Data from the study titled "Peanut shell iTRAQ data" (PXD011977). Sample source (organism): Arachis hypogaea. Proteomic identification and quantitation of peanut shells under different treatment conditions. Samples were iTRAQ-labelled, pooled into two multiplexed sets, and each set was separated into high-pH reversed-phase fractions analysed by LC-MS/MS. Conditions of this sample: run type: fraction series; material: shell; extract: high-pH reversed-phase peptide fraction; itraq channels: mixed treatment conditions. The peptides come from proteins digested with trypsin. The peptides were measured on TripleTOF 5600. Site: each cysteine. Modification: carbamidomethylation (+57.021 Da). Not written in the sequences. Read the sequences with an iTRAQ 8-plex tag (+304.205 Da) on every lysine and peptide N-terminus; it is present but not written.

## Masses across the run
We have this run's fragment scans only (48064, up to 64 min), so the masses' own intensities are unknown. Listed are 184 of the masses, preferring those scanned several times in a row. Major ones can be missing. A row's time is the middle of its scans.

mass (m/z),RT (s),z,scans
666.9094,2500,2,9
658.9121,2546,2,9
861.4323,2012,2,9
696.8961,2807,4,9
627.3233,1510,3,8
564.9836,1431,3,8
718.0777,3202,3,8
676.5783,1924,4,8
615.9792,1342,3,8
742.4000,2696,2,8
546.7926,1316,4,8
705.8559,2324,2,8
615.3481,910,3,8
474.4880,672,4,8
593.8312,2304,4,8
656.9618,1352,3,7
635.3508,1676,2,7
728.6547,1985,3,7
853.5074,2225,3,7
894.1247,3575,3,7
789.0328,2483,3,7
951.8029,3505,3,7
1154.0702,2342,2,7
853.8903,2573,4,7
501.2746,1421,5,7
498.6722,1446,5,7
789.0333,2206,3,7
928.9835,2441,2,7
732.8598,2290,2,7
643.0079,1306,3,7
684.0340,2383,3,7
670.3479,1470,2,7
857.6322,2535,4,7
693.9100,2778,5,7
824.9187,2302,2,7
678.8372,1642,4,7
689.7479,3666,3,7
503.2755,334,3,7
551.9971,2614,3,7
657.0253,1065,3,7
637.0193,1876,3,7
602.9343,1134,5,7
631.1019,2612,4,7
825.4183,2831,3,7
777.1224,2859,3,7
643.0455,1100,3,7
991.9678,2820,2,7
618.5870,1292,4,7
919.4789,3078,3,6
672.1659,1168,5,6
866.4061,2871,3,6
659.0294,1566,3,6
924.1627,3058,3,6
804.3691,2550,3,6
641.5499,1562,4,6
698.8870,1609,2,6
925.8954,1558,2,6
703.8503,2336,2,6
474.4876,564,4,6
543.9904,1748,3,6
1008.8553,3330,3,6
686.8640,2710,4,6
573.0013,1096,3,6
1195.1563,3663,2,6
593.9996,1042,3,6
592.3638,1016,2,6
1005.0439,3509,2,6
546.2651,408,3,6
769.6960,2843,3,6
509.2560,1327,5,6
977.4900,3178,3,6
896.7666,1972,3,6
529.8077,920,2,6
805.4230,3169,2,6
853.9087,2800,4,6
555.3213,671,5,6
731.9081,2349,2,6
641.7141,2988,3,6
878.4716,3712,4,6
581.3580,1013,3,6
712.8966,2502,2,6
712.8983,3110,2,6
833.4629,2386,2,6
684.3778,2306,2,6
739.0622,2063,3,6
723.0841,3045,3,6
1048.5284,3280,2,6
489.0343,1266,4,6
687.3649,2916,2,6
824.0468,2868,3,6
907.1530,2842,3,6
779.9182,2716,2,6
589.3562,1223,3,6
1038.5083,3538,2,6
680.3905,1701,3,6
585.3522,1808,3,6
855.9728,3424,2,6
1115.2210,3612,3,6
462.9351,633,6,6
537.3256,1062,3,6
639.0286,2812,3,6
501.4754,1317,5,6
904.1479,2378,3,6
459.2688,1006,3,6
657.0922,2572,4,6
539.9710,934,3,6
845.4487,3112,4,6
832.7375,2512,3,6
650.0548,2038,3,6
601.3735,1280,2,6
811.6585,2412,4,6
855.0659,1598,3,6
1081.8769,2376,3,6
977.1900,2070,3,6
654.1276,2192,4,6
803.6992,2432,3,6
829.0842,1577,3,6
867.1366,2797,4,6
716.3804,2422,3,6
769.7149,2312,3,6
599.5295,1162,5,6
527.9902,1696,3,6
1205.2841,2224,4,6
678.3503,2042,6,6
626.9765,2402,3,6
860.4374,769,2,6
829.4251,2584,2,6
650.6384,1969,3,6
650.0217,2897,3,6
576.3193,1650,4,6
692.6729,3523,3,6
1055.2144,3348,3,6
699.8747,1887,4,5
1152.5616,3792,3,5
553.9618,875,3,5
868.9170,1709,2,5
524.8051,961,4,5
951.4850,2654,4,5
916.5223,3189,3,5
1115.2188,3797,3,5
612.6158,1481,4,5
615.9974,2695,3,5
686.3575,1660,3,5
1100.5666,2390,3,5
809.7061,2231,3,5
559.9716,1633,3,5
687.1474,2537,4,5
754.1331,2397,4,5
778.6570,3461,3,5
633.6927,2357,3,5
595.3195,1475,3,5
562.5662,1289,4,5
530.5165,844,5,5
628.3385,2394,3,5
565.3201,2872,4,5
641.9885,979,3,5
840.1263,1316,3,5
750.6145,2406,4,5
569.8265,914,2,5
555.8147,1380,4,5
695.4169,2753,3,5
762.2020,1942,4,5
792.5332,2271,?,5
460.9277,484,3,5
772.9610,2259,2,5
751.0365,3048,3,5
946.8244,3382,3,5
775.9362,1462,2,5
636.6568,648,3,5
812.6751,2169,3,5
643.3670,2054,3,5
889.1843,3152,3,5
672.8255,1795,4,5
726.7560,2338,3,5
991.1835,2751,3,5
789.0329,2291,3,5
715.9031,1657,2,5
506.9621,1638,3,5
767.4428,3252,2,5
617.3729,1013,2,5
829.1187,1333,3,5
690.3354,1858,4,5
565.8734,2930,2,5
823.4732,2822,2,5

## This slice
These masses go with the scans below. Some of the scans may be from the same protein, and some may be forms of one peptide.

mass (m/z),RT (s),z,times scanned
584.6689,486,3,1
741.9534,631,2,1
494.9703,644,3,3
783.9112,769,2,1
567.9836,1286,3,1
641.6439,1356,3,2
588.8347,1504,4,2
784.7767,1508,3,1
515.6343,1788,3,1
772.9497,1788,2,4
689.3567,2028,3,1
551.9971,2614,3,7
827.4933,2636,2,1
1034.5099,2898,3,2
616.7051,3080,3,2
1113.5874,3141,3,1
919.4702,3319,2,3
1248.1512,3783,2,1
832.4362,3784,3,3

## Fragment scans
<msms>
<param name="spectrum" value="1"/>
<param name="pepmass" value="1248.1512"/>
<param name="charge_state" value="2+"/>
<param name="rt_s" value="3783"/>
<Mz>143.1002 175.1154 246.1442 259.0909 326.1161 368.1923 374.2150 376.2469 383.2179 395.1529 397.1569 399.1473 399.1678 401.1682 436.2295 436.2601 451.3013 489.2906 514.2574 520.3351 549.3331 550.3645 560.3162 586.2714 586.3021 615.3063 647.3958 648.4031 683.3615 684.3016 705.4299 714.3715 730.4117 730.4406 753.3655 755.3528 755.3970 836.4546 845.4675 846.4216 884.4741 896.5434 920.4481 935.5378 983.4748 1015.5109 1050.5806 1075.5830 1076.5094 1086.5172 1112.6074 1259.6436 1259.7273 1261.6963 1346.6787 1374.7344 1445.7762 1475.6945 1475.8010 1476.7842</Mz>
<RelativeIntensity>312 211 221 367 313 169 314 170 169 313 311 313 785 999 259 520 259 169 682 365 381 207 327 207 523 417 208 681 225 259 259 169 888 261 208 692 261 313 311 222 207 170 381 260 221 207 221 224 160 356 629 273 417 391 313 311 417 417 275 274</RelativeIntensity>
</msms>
Peptide call: MLVGMVDVIFSDVAQPDQAR
Assignment confidence: very strong
From: Mediator of RNA polymerase II transcription subunit 36a (Ahy_A03g016818, A0A445E4F1)
What each peak is: 648.4031 b_3; 586.3021 y_5; 436.2601 b_1; 549.3331 b_2; 1086.5172 y_10; 374.2150 y_3; 836.4546 b_5; 1346.6787 y_12; 935.5378 b_6; 705.4299 b_4; 1050.5806 b_7; 884.4741 y_8; 714.3715 y_13-H2O++

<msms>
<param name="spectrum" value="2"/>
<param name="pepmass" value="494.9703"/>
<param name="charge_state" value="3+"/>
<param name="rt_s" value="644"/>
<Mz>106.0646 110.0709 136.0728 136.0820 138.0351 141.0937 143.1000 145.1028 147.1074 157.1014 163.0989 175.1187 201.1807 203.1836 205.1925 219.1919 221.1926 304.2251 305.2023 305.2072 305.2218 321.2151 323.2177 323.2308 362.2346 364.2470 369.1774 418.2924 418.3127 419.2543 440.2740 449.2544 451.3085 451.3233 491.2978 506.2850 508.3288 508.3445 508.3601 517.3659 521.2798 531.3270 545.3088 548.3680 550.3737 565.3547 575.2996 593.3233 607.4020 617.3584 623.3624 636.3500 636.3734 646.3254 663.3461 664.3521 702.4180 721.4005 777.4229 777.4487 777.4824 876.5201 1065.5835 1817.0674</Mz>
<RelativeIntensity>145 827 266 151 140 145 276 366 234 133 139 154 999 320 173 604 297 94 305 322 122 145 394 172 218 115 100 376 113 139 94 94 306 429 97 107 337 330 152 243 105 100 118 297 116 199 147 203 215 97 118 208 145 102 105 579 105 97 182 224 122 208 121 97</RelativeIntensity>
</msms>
Peptide call: GGSSALVVGK
Assignment confidence: very strong
From: Protein EXORDIUM-like (Ahy_B03g062233, A0A444ZTG2)
What each peak is: 664.3521 b_5; 451.3233 y_1; 508.3445 y_2; 777.4487 b_6; 362.2346 b_1; 607.4020 y_3; 876.5201 b_7; 593.3233 b_4; 575.2996 b_4-H2O; 419.2543 b_2; 506.2850 b_3

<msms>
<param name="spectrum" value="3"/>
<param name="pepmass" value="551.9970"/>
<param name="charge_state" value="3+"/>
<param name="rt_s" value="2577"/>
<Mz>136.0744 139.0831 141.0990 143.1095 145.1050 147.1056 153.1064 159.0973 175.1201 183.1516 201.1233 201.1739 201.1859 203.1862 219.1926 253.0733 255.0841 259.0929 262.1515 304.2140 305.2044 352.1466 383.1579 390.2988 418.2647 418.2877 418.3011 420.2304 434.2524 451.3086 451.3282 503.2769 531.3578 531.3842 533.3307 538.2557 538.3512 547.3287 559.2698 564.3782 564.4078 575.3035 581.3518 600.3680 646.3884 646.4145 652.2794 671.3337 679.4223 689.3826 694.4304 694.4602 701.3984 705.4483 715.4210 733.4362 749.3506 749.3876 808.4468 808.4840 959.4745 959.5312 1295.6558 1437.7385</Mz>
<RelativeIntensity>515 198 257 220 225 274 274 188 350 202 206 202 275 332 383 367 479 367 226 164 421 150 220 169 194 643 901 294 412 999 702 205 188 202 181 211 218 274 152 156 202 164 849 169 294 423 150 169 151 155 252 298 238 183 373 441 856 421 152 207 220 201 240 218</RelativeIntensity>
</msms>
Peptide call: LLDSIEDLK
Assignment confidence: very strong
From: UspA domain-containing protein (Ahy_A04g019444, A0A445DFY6)
What each peak is: 418.3011 b_1; 451.3282 y_1; 733.4362 b_4; 646.4145 b_3; 715.4210 b_4-H2O; 808.4840 y_4; 531.3842 b_2; 564.4078 y_2; 705.4483 a_4; 390.2988 a_1; 679.4223 y_3

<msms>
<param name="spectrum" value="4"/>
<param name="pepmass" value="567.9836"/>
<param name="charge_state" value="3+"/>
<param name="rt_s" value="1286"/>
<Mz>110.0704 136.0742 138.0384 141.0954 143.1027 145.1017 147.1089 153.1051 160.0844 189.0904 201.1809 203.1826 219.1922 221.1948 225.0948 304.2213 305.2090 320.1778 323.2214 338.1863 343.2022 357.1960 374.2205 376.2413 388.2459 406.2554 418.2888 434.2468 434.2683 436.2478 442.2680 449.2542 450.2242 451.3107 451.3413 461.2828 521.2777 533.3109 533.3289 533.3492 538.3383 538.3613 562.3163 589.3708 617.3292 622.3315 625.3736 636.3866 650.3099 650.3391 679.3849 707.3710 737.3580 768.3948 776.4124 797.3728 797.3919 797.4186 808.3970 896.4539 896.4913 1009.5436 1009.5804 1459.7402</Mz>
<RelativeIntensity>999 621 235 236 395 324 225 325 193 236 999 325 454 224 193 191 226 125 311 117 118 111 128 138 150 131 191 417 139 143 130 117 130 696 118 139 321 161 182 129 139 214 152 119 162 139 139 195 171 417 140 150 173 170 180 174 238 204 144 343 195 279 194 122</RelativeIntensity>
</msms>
Peptide call: unidentified

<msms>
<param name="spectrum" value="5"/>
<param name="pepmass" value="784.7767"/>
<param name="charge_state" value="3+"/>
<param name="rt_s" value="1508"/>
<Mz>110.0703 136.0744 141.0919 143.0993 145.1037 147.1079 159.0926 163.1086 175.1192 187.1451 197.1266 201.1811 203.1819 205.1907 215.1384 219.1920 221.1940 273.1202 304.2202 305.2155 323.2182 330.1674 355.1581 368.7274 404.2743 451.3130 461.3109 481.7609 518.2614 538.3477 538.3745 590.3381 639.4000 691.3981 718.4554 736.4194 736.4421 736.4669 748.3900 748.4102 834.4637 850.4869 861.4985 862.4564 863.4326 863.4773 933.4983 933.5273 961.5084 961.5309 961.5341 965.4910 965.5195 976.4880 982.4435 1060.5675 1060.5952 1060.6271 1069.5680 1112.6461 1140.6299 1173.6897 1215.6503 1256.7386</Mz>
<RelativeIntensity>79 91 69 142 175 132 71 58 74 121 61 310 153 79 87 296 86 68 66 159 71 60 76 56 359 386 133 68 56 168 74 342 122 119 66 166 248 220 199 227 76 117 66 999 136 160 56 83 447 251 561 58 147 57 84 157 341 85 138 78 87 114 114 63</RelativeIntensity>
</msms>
Peptide call: VGETGNVVLTIDNPTSK
Assignment confidence: very strong
From: Patellin-3 (Ahy_A03g012295, A0A445DT01)
What each peak is: 862.4564 b_6; 451.3130 y_1; 404.2743 b_1; 590.3381 b_3; 1060.5952 b_8; 961.5309 b_7; 736.4421 y_4; 748.4102 b_5; 538.3477 y_2; 965.5195 y_6; 461.3109 b_2; 639.4000 y_3; 187.1451 int LT-CO; 691.3981 b_4; 850.4869 y_5; 1173.6897 b_9; 215.1384 int LT; 933.5273 a_7; 834.4637 a_6; 273.1202 int TGN; 1256.7386 b_10-H2O; 197.1266 int LT-H2O; 330.1674 int TID; 368.7274 y_4++

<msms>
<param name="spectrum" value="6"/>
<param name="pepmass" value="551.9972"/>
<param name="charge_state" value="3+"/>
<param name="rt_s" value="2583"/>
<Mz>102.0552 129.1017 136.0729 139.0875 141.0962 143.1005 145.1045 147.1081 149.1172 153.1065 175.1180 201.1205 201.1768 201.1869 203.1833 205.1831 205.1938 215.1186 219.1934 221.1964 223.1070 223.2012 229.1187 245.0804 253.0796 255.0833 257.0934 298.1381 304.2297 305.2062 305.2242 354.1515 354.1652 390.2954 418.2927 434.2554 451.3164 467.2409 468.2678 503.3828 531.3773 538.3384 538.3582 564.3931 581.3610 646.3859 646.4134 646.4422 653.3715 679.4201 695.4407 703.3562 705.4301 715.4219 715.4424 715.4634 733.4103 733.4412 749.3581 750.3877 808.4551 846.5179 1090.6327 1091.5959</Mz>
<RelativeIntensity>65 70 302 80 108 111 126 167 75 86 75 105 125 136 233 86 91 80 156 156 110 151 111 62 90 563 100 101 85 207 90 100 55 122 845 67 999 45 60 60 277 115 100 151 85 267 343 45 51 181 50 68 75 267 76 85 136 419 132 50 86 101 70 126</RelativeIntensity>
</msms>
Same precursor as scan 3 and at about the same time. The peaks in common include scan 3's b_1, b_2, b_3, b_4, y_1 and y_3.
Peptide call: LLDSIEDLK
Assignment confidence: very strong
From: UspA domain-containing protein (Ahy_A04g019444, A0A445DFY6)
What each peak is: 451.3164 y_1; 418.2927 b_1; 733.4412 b_4; 646.4134 b_3; 531.3773 b_2; 715.4219 b_4-H2O; 679.4201 y_3; 564.3931 y_2; 390.2954 a_1; 846.5179 b_5; 808.4551 y_4; 102.0552 immonium E; 503.3828 a_2

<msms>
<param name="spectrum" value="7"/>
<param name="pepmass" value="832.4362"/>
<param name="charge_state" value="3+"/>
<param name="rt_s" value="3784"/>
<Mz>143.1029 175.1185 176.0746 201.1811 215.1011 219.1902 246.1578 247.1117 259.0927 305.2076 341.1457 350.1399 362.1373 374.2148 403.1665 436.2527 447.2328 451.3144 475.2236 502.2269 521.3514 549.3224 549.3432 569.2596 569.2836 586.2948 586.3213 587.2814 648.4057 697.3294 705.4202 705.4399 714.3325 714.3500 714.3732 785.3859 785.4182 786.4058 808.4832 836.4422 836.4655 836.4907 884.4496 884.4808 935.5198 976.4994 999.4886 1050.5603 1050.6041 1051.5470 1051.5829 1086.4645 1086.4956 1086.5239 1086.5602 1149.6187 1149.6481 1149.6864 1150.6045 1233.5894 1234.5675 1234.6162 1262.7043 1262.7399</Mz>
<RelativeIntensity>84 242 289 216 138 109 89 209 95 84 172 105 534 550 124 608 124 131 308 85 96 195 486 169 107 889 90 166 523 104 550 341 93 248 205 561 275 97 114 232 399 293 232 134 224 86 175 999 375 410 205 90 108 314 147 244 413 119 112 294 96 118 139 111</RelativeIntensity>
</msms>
Same neutral mass as scan 1, at another charge and at about the same time. The peaks in common include that scan's b_3, b_4, b_5, b_6, b_7, y_3, y_5 and y_10.
Peptide call: MLVGMVDVIFSDVAQPDQAR
Assignment confidence: very strong
From: Mediator of RNA polymerase II transcription subunit 36a (Ahy_A03g016818, A0A445E4F1)
What each peak is: 1050.5603 b_7; 586.2948 y_5; 436.2527 b_1; 785.3859 y_7; 705.4202 b_4; 374.2148 y_3; 648.4057 b_3; 549.3432 b_2; 836.4655 b_5; 1086.5239 y_10; 1233.5894 y_11; 714.3500 y_6; 1149.6187 b_8; 175.1185 y_1; 884.4496 y_8; 935.5198 b_6; 714.3732 y_13-H2O++; 999.4886 y_9; 341.1457 int QPD; 569.2596 y_5-NH3; 1262.7043 b_9; 215.1011 int VD; 403.1665 int GMVD; 697.3294 y_6-NH3; 521.3514 a_2; 246.1578 y_2

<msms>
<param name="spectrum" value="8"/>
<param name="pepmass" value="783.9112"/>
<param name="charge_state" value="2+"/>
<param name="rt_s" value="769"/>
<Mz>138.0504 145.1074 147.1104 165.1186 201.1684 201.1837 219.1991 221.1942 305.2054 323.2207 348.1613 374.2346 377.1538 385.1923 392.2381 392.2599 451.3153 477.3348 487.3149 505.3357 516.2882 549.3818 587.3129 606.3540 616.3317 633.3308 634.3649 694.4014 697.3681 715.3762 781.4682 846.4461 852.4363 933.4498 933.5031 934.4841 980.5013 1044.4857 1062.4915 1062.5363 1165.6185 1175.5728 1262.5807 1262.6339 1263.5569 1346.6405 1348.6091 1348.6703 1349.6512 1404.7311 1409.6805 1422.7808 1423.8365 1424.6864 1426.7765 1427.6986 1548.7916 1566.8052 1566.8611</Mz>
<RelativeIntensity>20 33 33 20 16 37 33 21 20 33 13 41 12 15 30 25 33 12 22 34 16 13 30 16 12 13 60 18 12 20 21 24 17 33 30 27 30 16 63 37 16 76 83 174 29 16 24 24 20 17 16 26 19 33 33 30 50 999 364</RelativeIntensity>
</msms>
Peptide call: SLESMQANVQR
Assignment confidence: strong
From: 60S ribosomal protein L13 (Ahy_A10g049496, A0A445B795)
What each peak is: 1566.8052 precursor; 1175.5728 y_10; 1062.4915 y_9; 634.3649 b_3; 933.4498 y_8; 392.2381 b_1; 587.3129 y_5; 980.5013 b_6; 487.3149 b_2-H2O; 715.3762 y_6; 852.4363 b_5; 1044.4857 y_9-H2O; 516.2882 y_4; 477.3348 a_2

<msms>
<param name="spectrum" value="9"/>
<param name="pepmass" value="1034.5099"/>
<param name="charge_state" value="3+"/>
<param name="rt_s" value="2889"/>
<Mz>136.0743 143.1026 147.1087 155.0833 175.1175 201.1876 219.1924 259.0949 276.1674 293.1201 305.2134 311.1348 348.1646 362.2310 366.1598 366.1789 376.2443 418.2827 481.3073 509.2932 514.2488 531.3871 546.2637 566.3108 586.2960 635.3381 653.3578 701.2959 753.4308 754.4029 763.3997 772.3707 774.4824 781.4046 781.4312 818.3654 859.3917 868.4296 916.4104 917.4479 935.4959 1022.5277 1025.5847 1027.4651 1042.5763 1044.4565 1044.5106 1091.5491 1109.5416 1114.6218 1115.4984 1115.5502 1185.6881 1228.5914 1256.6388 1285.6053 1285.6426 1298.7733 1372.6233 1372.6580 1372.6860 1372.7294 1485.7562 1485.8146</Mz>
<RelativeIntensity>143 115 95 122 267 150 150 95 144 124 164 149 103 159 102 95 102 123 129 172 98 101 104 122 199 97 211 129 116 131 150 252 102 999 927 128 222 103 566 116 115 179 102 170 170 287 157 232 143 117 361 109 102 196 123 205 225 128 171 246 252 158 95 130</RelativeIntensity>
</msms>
Peptide call: no confident match

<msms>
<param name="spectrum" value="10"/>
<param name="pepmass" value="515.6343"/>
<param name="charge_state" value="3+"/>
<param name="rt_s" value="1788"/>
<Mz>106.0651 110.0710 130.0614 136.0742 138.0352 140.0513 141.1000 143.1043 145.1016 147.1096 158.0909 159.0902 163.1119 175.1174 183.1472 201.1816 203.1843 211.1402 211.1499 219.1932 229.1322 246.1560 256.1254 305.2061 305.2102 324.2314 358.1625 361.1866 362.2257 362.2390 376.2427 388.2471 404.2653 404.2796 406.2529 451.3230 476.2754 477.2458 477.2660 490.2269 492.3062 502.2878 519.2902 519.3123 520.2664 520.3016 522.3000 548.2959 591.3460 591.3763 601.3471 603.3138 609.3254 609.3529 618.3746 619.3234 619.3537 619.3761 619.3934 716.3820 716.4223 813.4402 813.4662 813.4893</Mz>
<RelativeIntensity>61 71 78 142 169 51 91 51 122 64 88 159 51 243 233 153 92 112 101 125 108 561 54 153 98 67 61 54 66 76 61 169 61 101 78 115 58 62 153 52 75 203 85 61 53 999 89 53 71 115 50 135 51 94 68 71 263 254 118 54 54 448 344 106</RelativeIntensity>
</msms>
Peptide call: TNVIPIIEDAR
Assignment confidence: very strong
From: Mediator of RNA polymerase II transcription subunit 36a (Ahy_A03g016818, A0A445E4F1)
What each peak is: 520.3016 b_2; 246.1560 y_2; 813.4402 y_7; 619.3761 b_3; 175.1174 y_1; 502.2878 b_2-H2O; 603.3138 y_5; 591.3763 a_3; 229.1322 y_2-NH3; 305.2102 intact tag; 158.0909 y_1-NH3; 406.2529 b_1; 492.3062 a_2; 358.1625 int IED; 716.3820 y_6; 361.1866 y_3; 490.2269 y_4

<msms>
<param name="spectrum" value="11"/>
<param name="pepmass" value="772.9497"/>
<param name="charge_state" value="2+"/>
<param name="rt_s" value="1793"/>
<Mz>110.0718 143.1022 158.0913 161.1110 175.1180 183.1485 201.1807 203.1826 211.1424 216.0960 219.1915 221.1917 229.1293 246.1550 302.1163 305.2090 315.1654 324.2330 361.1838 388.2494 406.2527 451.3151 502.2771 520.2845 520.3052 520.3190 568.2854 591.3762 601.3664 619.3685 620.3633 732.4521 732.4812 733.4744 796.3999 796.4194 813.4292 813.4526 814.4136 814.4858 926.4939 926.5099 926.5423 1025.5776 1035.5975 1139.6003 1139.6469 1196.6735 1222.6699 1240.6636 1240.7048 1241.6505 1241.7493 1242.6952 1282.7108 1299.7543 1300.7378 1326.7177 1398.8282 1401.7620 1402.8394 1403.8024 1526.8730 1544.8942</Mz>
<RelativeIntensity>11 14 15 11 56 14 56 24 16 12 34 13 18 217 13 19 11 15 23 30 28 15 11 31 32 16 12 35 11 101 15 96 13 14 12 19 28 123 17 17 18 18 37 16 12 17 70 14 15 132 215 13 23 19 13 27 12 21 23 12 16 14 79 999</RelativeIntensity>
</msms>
Same neutral mass as scan 10, in a different charge state and at about the same time. The peaks in common include that scan's b_1, b_2, b_3, y_1, y_2, y_3 and y_7.
Peptide call: TNVIPIIEDAR
Assignment confidence: very strong
From: Mediator of RNA polymerase II transcription subunit 36a (Ahy_A03g016818, A0A445E4F1)
What each peak is: 1544.8942 precursor; 246.1550 y_2; 813.4526 y_7; 619.3685 b_3; 732.4521 b_4; 1139.6469 y_10; 175.1180 y_1; 926.5423 y_8; 591.3762 a_3; 520.3052 b_2; 406.2527 b_1; 1299.7543 b_9; 361.1838 y_3; 796.4194 y_7-NH3; 229.1293 y_2-NH3; 158.0913 y_1-NH3; 1282.7108 b_9-NH3; 601.3664 b_3-H2O

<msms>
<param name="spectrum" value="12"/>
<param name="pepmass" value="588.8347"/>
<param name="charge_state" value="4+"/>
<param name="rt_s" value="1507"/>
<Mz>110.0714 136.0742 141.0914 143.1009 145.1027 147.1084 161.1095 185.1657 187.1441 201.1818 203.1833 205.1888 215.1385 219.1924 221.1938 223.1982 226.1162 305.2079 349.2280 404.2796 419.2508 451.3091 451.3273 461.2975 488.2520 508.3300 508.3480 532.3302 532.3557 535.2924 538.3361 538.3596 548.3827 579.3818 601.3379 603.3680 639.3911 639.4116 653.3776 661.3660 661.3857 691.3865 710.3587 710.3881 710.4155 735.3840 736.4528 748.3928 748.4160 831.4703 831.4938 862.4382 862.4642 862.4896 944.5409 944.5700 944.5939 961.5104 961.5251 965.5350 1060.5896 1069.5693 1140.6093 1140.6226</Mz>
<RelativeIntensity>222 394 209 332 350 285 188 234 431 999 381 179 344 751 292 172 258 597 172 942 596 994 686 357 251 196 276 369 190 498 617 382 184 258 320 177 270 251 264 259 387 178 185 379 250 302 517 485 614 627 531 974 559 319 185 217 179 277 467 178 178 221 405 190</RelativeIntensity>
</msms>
The same neutral mass as scan 5, in a different charge state and at about the same time. Recurring here: scan 5's b_5, b_6, b_7, b_8, y_2, y_3, y_4 and y_6.
Peptide call: VGETGNVVLTIDNPTSK
Assignment confidence: very strong
From: Patellin-3 (Ahy_A03g012295, A0A445DT01)
What each peak is: 404.2796 b_1; 831.4703 y_13++; 748.4160 b_5; 862.4642 b_6; 736.4528 y_4; 961.5251 b_7; 538.3596 y_2; 461.2975 b_2; 639.3911 y_3; 691.3865 b_4; 1060.5896 b_8; 965.5350 y_6

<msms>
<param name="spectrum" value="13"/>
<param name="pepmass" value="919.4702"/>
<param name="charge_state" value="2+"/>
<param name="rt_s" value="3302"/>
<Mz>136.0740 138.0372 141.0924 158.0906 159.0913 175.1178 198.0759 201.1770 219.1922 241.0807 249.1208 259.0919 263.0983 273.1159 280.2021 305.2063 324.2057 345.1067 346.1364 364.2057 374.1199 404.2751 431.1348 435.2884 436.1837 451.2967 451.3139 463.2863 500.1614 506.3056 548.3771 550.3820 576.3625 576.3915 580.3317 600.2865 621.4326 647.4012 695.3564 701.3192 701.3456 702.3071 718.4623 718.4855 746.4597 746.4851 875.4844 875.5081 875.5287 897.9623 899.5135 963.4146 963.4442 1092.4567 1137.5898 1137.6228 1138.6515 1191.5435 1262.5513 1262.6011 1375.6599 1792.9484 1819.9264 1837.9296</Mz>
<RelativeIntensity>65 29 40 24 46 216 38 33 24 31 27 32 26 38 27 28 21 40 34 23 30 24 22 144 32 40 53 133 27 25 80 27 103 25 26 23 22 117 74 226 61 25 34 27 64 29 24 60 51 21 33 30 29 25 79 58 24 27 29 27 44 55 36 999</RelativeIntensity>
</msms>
Peptide call: no peptide assigned

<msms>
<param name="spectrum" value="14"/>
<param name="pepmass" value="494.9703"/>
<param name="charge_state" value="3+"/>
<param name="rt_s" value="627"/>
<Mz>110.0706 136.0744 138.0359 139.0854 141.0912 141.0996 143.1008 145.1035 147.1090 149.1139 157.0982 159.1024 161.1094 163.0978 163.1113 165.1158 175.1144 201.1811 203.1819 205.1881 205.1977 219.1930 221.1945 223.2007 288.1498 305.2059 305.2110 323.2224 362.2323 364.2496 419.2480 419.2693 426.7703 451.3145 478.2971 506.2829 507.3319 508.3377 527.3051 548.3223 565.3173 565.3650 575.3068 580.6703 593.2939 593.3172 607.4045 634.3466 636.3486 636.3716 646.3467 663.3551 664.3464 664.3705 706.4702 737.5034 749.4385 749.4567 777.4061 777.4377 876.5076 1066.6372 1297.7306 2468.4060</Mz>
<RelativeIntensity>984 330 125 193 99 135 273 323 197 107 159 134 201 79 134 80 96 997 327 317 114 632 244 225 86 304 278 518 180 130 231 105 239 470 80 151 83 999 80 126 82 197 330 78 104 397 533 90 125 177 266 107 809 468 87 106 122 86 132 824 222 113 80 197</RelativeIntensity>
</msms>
Same precursor as scan 2 and at about the same time. Recurring here: scan 2's b_3, b_4, b_5, b_6, b_7, y_1, y_2 and y_3.
Peptide call: GGSSALVVGK
Assignment confidence: very strong
From: Protein EXORDIUM-like (Ahy_B03g062233, A0A444ZTG2)
What each peak is: 508.3377 y_2; 777.4377 b_6; 664.3464 b_5; 607.4045 y_3; 451.3145 y_1; 593.3172 b_4; 575.3068 b_4-H2O; 305.2110 intact tag; 646.3467 b_5-H2O; 419.2480 b_2; 876.5076 b_7; 362.2323 b_1; 506.2829 b_3; 749.4385 a_6; 706.4702 y_4; 565.3173 a_4; 478.2971 a_3

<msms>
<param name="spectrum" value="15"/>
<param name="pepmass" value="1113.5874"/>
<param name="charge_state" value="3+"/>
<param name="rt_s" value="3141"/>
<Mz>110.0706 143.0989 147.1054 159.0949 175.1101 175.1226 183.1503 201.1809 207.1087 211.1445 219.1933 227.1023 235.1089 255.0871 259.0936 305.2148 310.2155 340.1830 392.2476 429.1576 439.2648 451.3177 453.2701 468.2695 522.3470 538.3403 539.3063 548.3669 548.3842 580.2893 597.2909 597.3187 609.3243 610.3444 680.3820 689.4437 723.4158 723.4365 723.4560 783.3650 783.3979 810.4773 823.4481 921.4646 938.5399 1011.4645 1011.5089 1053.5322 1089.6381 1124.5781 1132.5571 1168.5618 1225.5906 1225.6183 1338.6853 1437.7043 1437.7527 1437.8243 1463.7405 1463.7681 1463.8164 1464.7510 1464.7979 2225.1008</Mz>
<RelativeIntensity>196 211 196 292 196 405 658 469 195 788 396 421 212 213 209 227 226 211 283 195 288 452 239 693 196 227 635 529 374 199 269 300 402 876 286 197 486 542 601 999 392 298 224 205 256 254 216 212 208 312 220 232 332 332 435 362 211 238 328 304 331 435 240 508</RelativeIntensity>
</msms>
Peptide call: YAAISQDN(+0.98)GLVPIVEPEILLDGEHGIDR
Assignment confidence: very strong
From: Fructose-bisphosphate aldolase (Ahy_A03g016352, A0A445E365)
What each peak is: 783.3650 y_7; 610.3444 b_3; 468.2695 b_1; 539.3063 b_2; 723.4365 b_4; 1338.6853 b_10; 1464.7510 y_13 isotope; 1225.5906 b_9; 1463.7405 y_13; 1124.5781 y_10; 597.3187 y_5; 810.4773 b_5; 938.5399 b_6; 1011.4645 y_9; 453.2701 int PEIL; 1168.5618 b_8; 1053.5322 b_7; 340.1830 int PEI; 1437.7527 b_11; 580.2893 y_5-NH3; 110.0706 immonium H

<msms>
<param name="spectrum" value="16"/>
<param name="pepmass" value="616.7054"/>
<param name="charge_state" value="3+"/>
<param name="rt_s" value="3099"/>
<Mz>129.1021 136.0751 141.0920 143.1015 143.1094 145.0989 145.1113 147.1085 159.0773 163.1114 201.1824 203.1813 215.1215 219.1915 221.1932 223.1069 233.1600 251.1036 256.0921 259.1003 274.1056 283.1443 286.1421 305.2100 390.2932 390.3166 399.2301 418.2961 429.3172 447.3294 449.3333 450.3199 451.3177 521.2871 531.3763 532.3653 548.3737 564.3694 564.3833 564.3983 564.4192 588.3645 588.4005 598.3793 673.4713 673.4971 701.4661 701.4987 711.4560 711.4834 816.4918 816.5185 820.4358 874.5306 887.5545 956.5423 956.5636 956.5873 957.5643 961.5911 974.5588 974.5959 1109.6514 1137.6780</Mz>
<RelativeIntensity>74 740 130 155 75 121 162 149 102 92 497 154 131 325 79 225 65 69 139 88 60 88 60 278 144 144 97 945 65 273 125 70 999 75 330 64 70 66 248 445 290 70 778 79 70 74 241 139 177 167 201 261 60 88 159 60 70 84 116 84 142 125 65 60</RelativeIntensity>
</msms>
Peptide call: ILGLN(+0.98)ASYFLK
Assignment confidence: very strong
From: Mediator of RNA polymerase II transcription subunit 36a (Ahy_A03g016818, A0A445E4F1)
What each peak is: 451.3177 y_1; 418.2961 b_1; 588.4005 b_3; 136.0751 immonium Y; 564.3983 y_2; 531.3763 b_2; 305.2100 intact tag; 816.5185 b_5; 223.1069 int SY-CO; 711.4834 y_3; 887.5545 b_6; 701.4987 b_4; 256.0921 int N(+0.98)AS-H2O; 974.5959 b_7; 957.5643 b_7-NH3; 159.0773 int AS; 874.5306 y_4; 956.5636 b_7-H2O; 251.1036 int SY; 274.1056 int N(+0.98)AS; 286.1421 int GLN(+0.98)

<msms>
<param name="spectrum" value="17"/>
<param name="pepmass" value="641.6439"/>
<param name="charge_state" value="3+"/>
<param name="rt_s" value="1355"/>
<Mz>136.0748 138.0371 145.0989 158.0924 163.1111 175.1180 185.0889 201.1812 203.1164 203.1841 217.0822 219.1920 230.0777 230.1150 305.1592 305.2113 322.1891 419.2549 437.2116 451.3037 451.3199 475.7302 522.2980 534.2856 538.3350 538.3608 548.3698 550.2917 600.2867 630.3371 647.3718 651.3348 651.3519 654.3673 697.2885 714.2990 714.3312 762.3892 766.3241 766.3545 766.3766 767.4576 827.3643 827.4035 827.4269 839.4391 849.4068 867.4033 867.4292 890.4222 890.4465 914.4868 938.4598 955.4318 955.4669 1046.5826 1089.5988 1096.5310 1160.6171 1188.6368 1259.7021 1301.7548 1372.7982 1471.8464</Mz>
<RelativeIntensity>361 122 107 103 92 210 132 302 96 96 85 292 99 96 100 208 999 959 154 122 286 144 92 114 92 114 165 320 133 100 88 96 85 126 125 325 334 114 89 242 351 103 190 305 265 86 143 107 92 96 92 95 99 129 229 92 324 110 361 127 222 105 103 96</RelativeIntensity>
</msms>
Peptide call: NMTDTTQLNYDFR
Assignment confidence: very strong
From: Coatomer subunit alpha (Ahy_B03g068055, A0A445A8G9)
What each peak is: 322.1891 y_2; 419.2549 b_1; 136.0748 immonium Y; 766.3766 b_4; 714.3312 y_5; 550.2917 b_2; 827.4035 y_6; 955.4669 y_7; 175.1180 y_1; 437.2116 y_3; 849.4068 b_5-H2O; 600.2867 y_4; 697.2885 y_5-NH3; 1096.5310 b_7; 158.0924 y_1-NH3; 305.1592 y_2-NH3; 938.4598 y_7-NH3; 230.1150 int TQ; 522.2980 a_2; 867.4292 b_5; 651.3519 b_3; 217.0822 int TD

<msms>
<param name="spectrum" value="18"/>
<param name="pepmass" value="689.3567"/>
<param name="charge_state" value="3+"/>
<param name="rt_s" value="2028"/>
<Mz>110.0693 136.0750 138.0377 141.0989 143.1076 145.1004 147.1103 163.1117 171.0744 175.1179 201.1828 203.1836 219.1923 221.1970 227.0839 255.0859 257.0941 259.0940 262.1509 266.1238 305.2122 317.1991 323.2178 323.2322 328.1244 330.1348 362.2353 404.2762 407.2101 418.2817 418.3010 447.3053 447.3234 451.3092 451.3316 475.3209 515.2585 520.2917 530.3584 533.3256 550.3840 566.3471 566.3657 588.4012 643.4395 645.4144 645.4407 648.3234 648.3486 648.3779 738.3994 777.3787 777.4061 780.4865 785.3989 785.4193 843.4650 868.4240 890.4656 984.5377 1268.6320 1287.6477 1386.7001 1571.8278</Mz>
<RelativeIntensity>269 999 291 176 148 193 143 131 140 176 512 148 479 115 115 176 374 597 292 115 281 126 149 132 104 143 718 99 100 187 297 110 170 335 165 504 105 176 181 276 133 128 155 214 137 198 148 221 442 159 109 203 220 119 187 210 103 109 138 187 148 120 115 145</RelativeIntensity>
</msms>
Peptide call: LN(+0.98)DELYEVHQIMTR
Assignment confidence: very strong
From: 25.3 kDa vesicle transport protein (Ahy_B10g105193, A0A444X7K5)
What each peak is: 136.0750 immonium Y; 648.3486 b_3; 418.3010 b_1; 305.2122 intact tag; 533.3256 b_2; 110.0693 immonium H; 777.4061 b_4; 785.3989 y_6; 175.1179 y_1; 520.2917 y_4; 890.4656 b_5; 407.2101 y_3

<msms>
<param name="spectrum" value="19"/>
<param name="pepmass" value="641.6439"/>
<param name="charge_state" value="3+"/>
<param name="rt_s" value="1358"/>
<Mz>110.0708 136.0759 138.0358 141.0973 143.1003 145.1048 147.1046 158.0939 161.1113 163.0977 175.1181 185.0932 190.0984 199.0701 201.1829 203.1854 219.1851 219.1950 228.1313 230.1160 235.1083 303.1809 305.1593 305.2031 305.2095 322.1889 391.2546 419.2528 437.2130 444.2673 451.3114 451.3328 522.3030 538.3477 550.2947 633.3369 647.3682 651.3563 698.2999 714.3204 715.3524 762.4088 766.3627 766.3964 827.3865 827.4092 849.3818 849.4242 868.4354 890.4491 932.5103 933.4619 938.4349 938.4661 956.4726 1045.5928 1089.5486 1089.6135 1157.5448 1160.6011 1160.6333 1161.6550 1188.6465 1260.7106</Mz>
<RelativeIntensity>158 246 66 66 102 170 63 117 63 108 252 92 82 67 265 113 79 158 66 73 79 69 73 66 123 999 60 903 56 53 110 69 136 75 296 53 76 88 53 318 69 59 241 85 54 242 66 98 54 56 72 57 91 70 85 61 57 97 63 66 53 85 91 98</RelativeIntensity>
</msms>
Same precursor as scan 17 and at about the same time. Recurring here: that scan's b_2, b_3, b_4, y_1, y_2, y_3, y_5 and y_6.
Peptide call: NMTDTTQLNYDFR
Assignment confidence: very strong
From: Coatomer subunit alpha (Ahy_B03g068055, A0A445A8G9)
What each peak is: 322.1889 y_2; 419.2528 b_1; 714.3204 y_5; 550.2947 b_2; 175.1181 y_1; 136.0759 immonium Y; 827.4092 y_6; 766.3627 b_4; 522.3030 a_2; 305.2095 intact tag; 158.0939 y_1-NH3; 849.4242 b_5-H2O; 938.4349 y_7-NH3; 651.3563 b_3; 305.1593 y_2-NH3; 228.1313 int LN; 1157.5448 y_9; 391.2546 a_1; 437.2130 y_3; 633.3369 b_3-H2O

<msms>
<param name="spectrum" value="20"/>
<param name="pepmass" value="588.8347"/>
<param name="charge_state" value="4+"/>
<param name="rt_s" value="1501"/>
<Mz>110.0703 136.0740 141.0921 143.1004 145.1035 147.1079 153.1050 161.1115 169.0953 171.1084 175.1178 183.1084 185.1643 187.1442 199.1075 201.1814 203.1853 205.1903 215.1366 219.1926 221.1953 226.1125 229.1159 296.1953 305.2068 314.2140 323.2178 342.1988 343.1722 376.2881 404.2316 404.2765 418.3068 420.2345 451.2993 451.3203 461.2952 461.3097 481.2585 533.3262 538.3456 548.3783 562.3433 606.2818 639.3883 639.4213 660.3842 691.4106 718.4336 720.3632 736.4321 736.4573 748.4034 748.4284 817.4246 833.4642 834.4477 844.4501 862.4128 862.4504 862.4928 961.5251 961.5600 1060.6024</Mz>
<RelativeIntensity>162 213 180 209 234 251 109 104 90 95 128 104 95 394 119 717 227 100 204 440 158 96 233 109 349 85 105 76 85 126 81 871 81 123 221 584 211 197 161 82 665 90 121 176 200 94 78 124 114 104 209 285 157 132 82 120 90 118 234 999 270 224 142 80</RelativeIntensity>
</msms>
Same precursor as scan 12 and at about the same time. The peaks in common include that scan's b_1, b_2, b_5, b_6, b_7, b_8, y_3 and y_4.
Peptide call: VGETGNVVLTIDNPTSK
Assignment confidence: very strong
From: Patellin-3 (Ahy_A03g012295, A0A445DT01)
What each peak is: 862.4504 b_6; 404.2765 b_1; 538.3456 y_2; 451.3203 y_1; 736.4573 y_4; 961.5251 b_7; 639.3883 y_3; 461.3097 b_2; 748.4034 b_5; 376.2881 a_1; 562.3433 a_3; 833.4642 y_5-NH3; 844.4501 b_6-H2O; 718.4336 y_4-H2O; 1060.6024 b_8

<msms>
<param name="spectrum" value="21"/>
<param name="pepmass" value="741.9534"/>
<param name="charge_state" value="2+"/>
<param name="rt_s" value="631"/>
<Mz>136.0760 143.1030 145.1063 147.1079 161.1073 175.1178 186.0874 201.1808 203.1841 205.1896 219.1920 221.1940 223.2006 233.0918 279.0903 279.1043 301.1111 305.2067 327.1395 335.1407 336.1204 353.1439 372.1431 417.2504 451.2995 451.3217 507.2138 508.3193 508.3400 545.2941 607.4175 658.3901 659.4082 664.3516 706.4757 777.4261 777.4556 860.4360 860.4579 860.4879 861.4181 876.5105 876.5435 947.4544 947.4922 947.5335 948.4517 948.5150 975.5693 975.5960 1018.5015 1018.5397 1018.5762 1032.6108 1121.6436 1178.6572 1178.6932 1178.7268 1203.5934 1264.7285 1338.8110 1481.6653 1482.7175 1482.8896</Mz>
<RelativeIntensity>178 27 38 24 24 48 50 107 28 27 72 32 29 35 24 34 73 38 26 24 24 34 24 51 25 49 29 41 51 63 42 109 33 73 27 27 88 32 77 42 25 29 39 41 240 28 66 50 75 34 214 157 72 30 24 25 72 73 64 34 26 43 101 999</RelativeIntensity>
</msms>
Same neutral mass as scan 2, at another charge and at about the same time. The peaks in common include scan 2's b_5, b_7, y_1 and y_2.
Peptide call: GGSSALVVGK
Assignment confidence: strong
From: Protein EXORDIUM-like (Ahy_B03g062233, A0A444ZTG2)
What each peak is: 975.5693 b_8; 664.3516 b_5; 508.3400 y_2; 451.3217 y_1; 607.4175 y_3; 1032.6108 b_9; 876.5105 b_7; 706.4757 y_4; 777.4261 b_6

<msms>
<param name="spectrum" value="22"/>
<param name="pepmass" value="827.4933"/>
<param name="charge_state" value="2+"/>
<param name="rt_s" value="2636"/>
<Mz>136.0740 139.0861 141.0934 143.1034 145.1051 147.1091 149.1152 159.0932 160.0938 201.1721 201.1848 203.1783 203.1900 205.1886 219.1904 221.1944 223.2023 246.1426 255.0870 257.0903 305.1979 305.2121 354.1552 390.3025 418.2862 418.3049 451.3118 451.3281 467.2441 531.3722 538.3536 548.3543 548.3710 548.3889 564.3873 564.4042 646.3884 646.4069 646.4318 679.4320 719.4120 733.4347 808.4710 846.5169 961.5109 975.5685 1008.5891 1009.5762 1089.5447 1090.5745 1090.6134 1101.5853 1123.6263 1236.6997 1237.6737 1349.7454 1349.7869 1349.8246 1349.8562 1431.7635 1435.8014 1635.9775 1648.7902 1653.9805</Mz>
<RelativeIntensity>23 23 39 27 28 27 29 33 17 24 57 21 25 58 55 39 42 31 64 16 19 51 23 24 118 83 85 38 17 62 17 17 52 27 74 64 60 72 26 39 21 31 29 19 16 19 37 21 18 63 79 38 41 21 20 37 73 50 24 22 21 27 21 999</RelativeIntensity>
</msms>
The same neutral mass as scan 6, in a different charge state. Shared peaks include that scan's b_2, b_3, b_4, b_5, y_1, y_2, y_3 and y_4.
Peptide call: LLDSIEDLK
Assignment confidence: very strong
From: UspA domain-containing protein (Ahy_A04g019444, A0A445DFY6)
What each peak is: 1653.9805 precursor; 451.3118 y_1; 418.3049 b_1; 646.4069 b_3; 564.4042 y_2; 1090.5745 b_7; 531.3722 b_2; 305.2121 intact tag; 1123.6263 y_7; 679.4320 y_3; 1008.5891 y_6; 733.4347 b_4; 808.4710 y_4; 390.3025 a_1; 1236.6997 y_8; 846.5169 b_5; 975.5685 b_6

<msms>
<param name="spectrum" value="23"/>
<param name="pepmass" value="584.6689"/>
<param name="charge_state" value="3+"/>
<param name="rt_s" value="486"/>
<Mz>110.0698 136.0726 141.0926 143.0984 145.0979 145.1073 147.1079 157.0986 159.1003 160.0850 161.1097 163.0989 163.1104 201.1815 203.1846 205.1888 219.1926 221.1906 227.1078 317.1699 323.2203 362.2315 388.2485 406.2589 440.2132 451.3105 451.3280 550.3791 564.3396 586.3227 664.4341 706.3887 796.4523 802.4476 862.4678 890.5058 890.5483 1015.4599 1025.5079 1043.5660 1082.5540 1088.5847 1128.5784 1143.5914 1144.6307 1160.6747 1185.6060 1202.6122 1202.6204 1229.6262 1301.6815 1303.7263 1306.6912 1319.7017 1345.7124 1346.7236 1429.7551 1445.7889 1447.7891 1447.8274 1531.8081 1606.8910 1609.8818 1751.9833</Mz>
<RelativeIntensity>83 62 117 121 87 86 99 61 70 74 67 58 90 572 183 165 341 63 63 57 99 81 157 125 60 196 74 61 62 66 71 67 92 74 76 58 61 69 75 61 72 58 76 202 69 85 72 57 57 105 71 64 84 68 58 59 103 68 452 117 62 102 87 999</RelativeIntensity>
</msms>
Peptide call: TWGGRPENVK
Assignment confidence: strong
From: Fructose-bisphosphate aldolase (Ahy_A03g016352, A0A445E365)
What each peak is: 451.3105 y_1; 406.2589 b_1; 1160.6747 y_8; 862.4678 b_5; 1185.6060 b_8-NH3; 664.4341 y_3; 1301.6815 b_9; 706.3887 b_4; 564.3396 a_2; 550.3791 y_2; 1346.7236 y_9; 1088.5847 b_7; 1202.6204 b_8

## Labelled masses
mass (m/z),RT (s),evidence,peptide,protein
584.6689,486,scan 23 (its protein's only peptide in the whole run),TWGGRPENVK,Fructose-bisphosphate aldolase (A0A445E365) (rests on one peptide)
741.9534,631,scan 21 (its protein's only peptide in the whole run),GGSSALVVGK,Protein EXORDIUM-like (A0A444ZTG2) (rests on one peptide)
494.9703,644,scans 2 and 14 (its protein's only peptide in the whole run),GGSSALVVGK,Protein EXORDIUM-like (A0A444ZTG2) (rests on one peptide)
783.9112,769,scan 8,SLESMQANVQR,60S ribosomal protein L13 (A0A445B795)
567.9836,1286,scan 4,no label,-
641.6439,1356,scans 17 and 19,NMTDTTQLNYDFR,Coatomer subunit alpha (A0A445A8G9)
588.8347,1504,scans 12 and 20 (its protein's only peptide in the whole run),VGETGNVVLTIDNPTSK,Patellin-3 (A0A445DT01) (rests on one peptide)
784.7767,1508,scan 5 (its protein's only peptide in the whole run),VGETGNVVLTIDNPTSK,Patellin-3 (A0A445DT01) (rests on one peptide)
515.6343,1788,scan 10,TNVIPIIEDAR,Mediator of RNA polymerase II transcription subunit 36a (A0A445E4F1)
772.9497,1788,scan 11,TNVIPIIEDAR,Mediator of RNA polymerase II transcription subunit 36a (A0A445E4F1)
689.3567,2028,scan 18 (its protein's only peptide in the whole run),LN(+0.98)DELYEVHQIMTR,25.3 kDa vesicle transport protein (A0A444X7K5) (rests on one peptide)
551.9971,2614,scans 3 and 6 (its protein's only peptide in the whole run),LLDSIEDLK,UspA domain-containing protein (A0A445DFY6) (rests on one peptide)
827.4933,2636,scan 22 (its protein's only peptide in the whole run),LLDSIEDLK,UspA domain-containing protein (A0A445DFY6) (rests on one peptide)
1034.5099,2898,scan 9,no label,-
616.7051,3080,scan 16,ILGLN(+0.98)ASYFLK,Mediator of RNA polymerase II transcription subunit 36a (A0A445E4F1)
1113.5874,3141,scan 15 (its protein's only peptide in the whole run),YAAISQDN(+0.98)GLVPIVEPEILLDGEHGIDR,Fructose-bisphosphate aldolase (A0A445E365) (rests on one peptide)
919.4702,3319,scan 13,no label,-
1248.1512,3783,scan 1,MLVGMVDVIFSDVAQPDQAR,Mediator of RNA polymerase II transcription subunit 36a (A0A445E4F1)
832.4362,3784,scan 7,MLVGMVDVIFSDVAQPDQAR,Mediator of RNA polymerase II transcription subunit 36a (A0A445E4F1)

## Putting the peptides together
- Scans 1, 7, 10, 11 and 16: 3 peptides of Mediator of RNA polymerase II transcription subunit 36a (Ahy_A03g016818, A0A445E4F1). These scans cover residues 194-204 and 211-241 of its 309 residues.
- Scans 15 and 23: 2 peptides of Fructose-bisphosphate aldolase (Ahy_A03g016352, A0A445E365). These scans cover residues 215-242 and 352-361 of its 402 residues.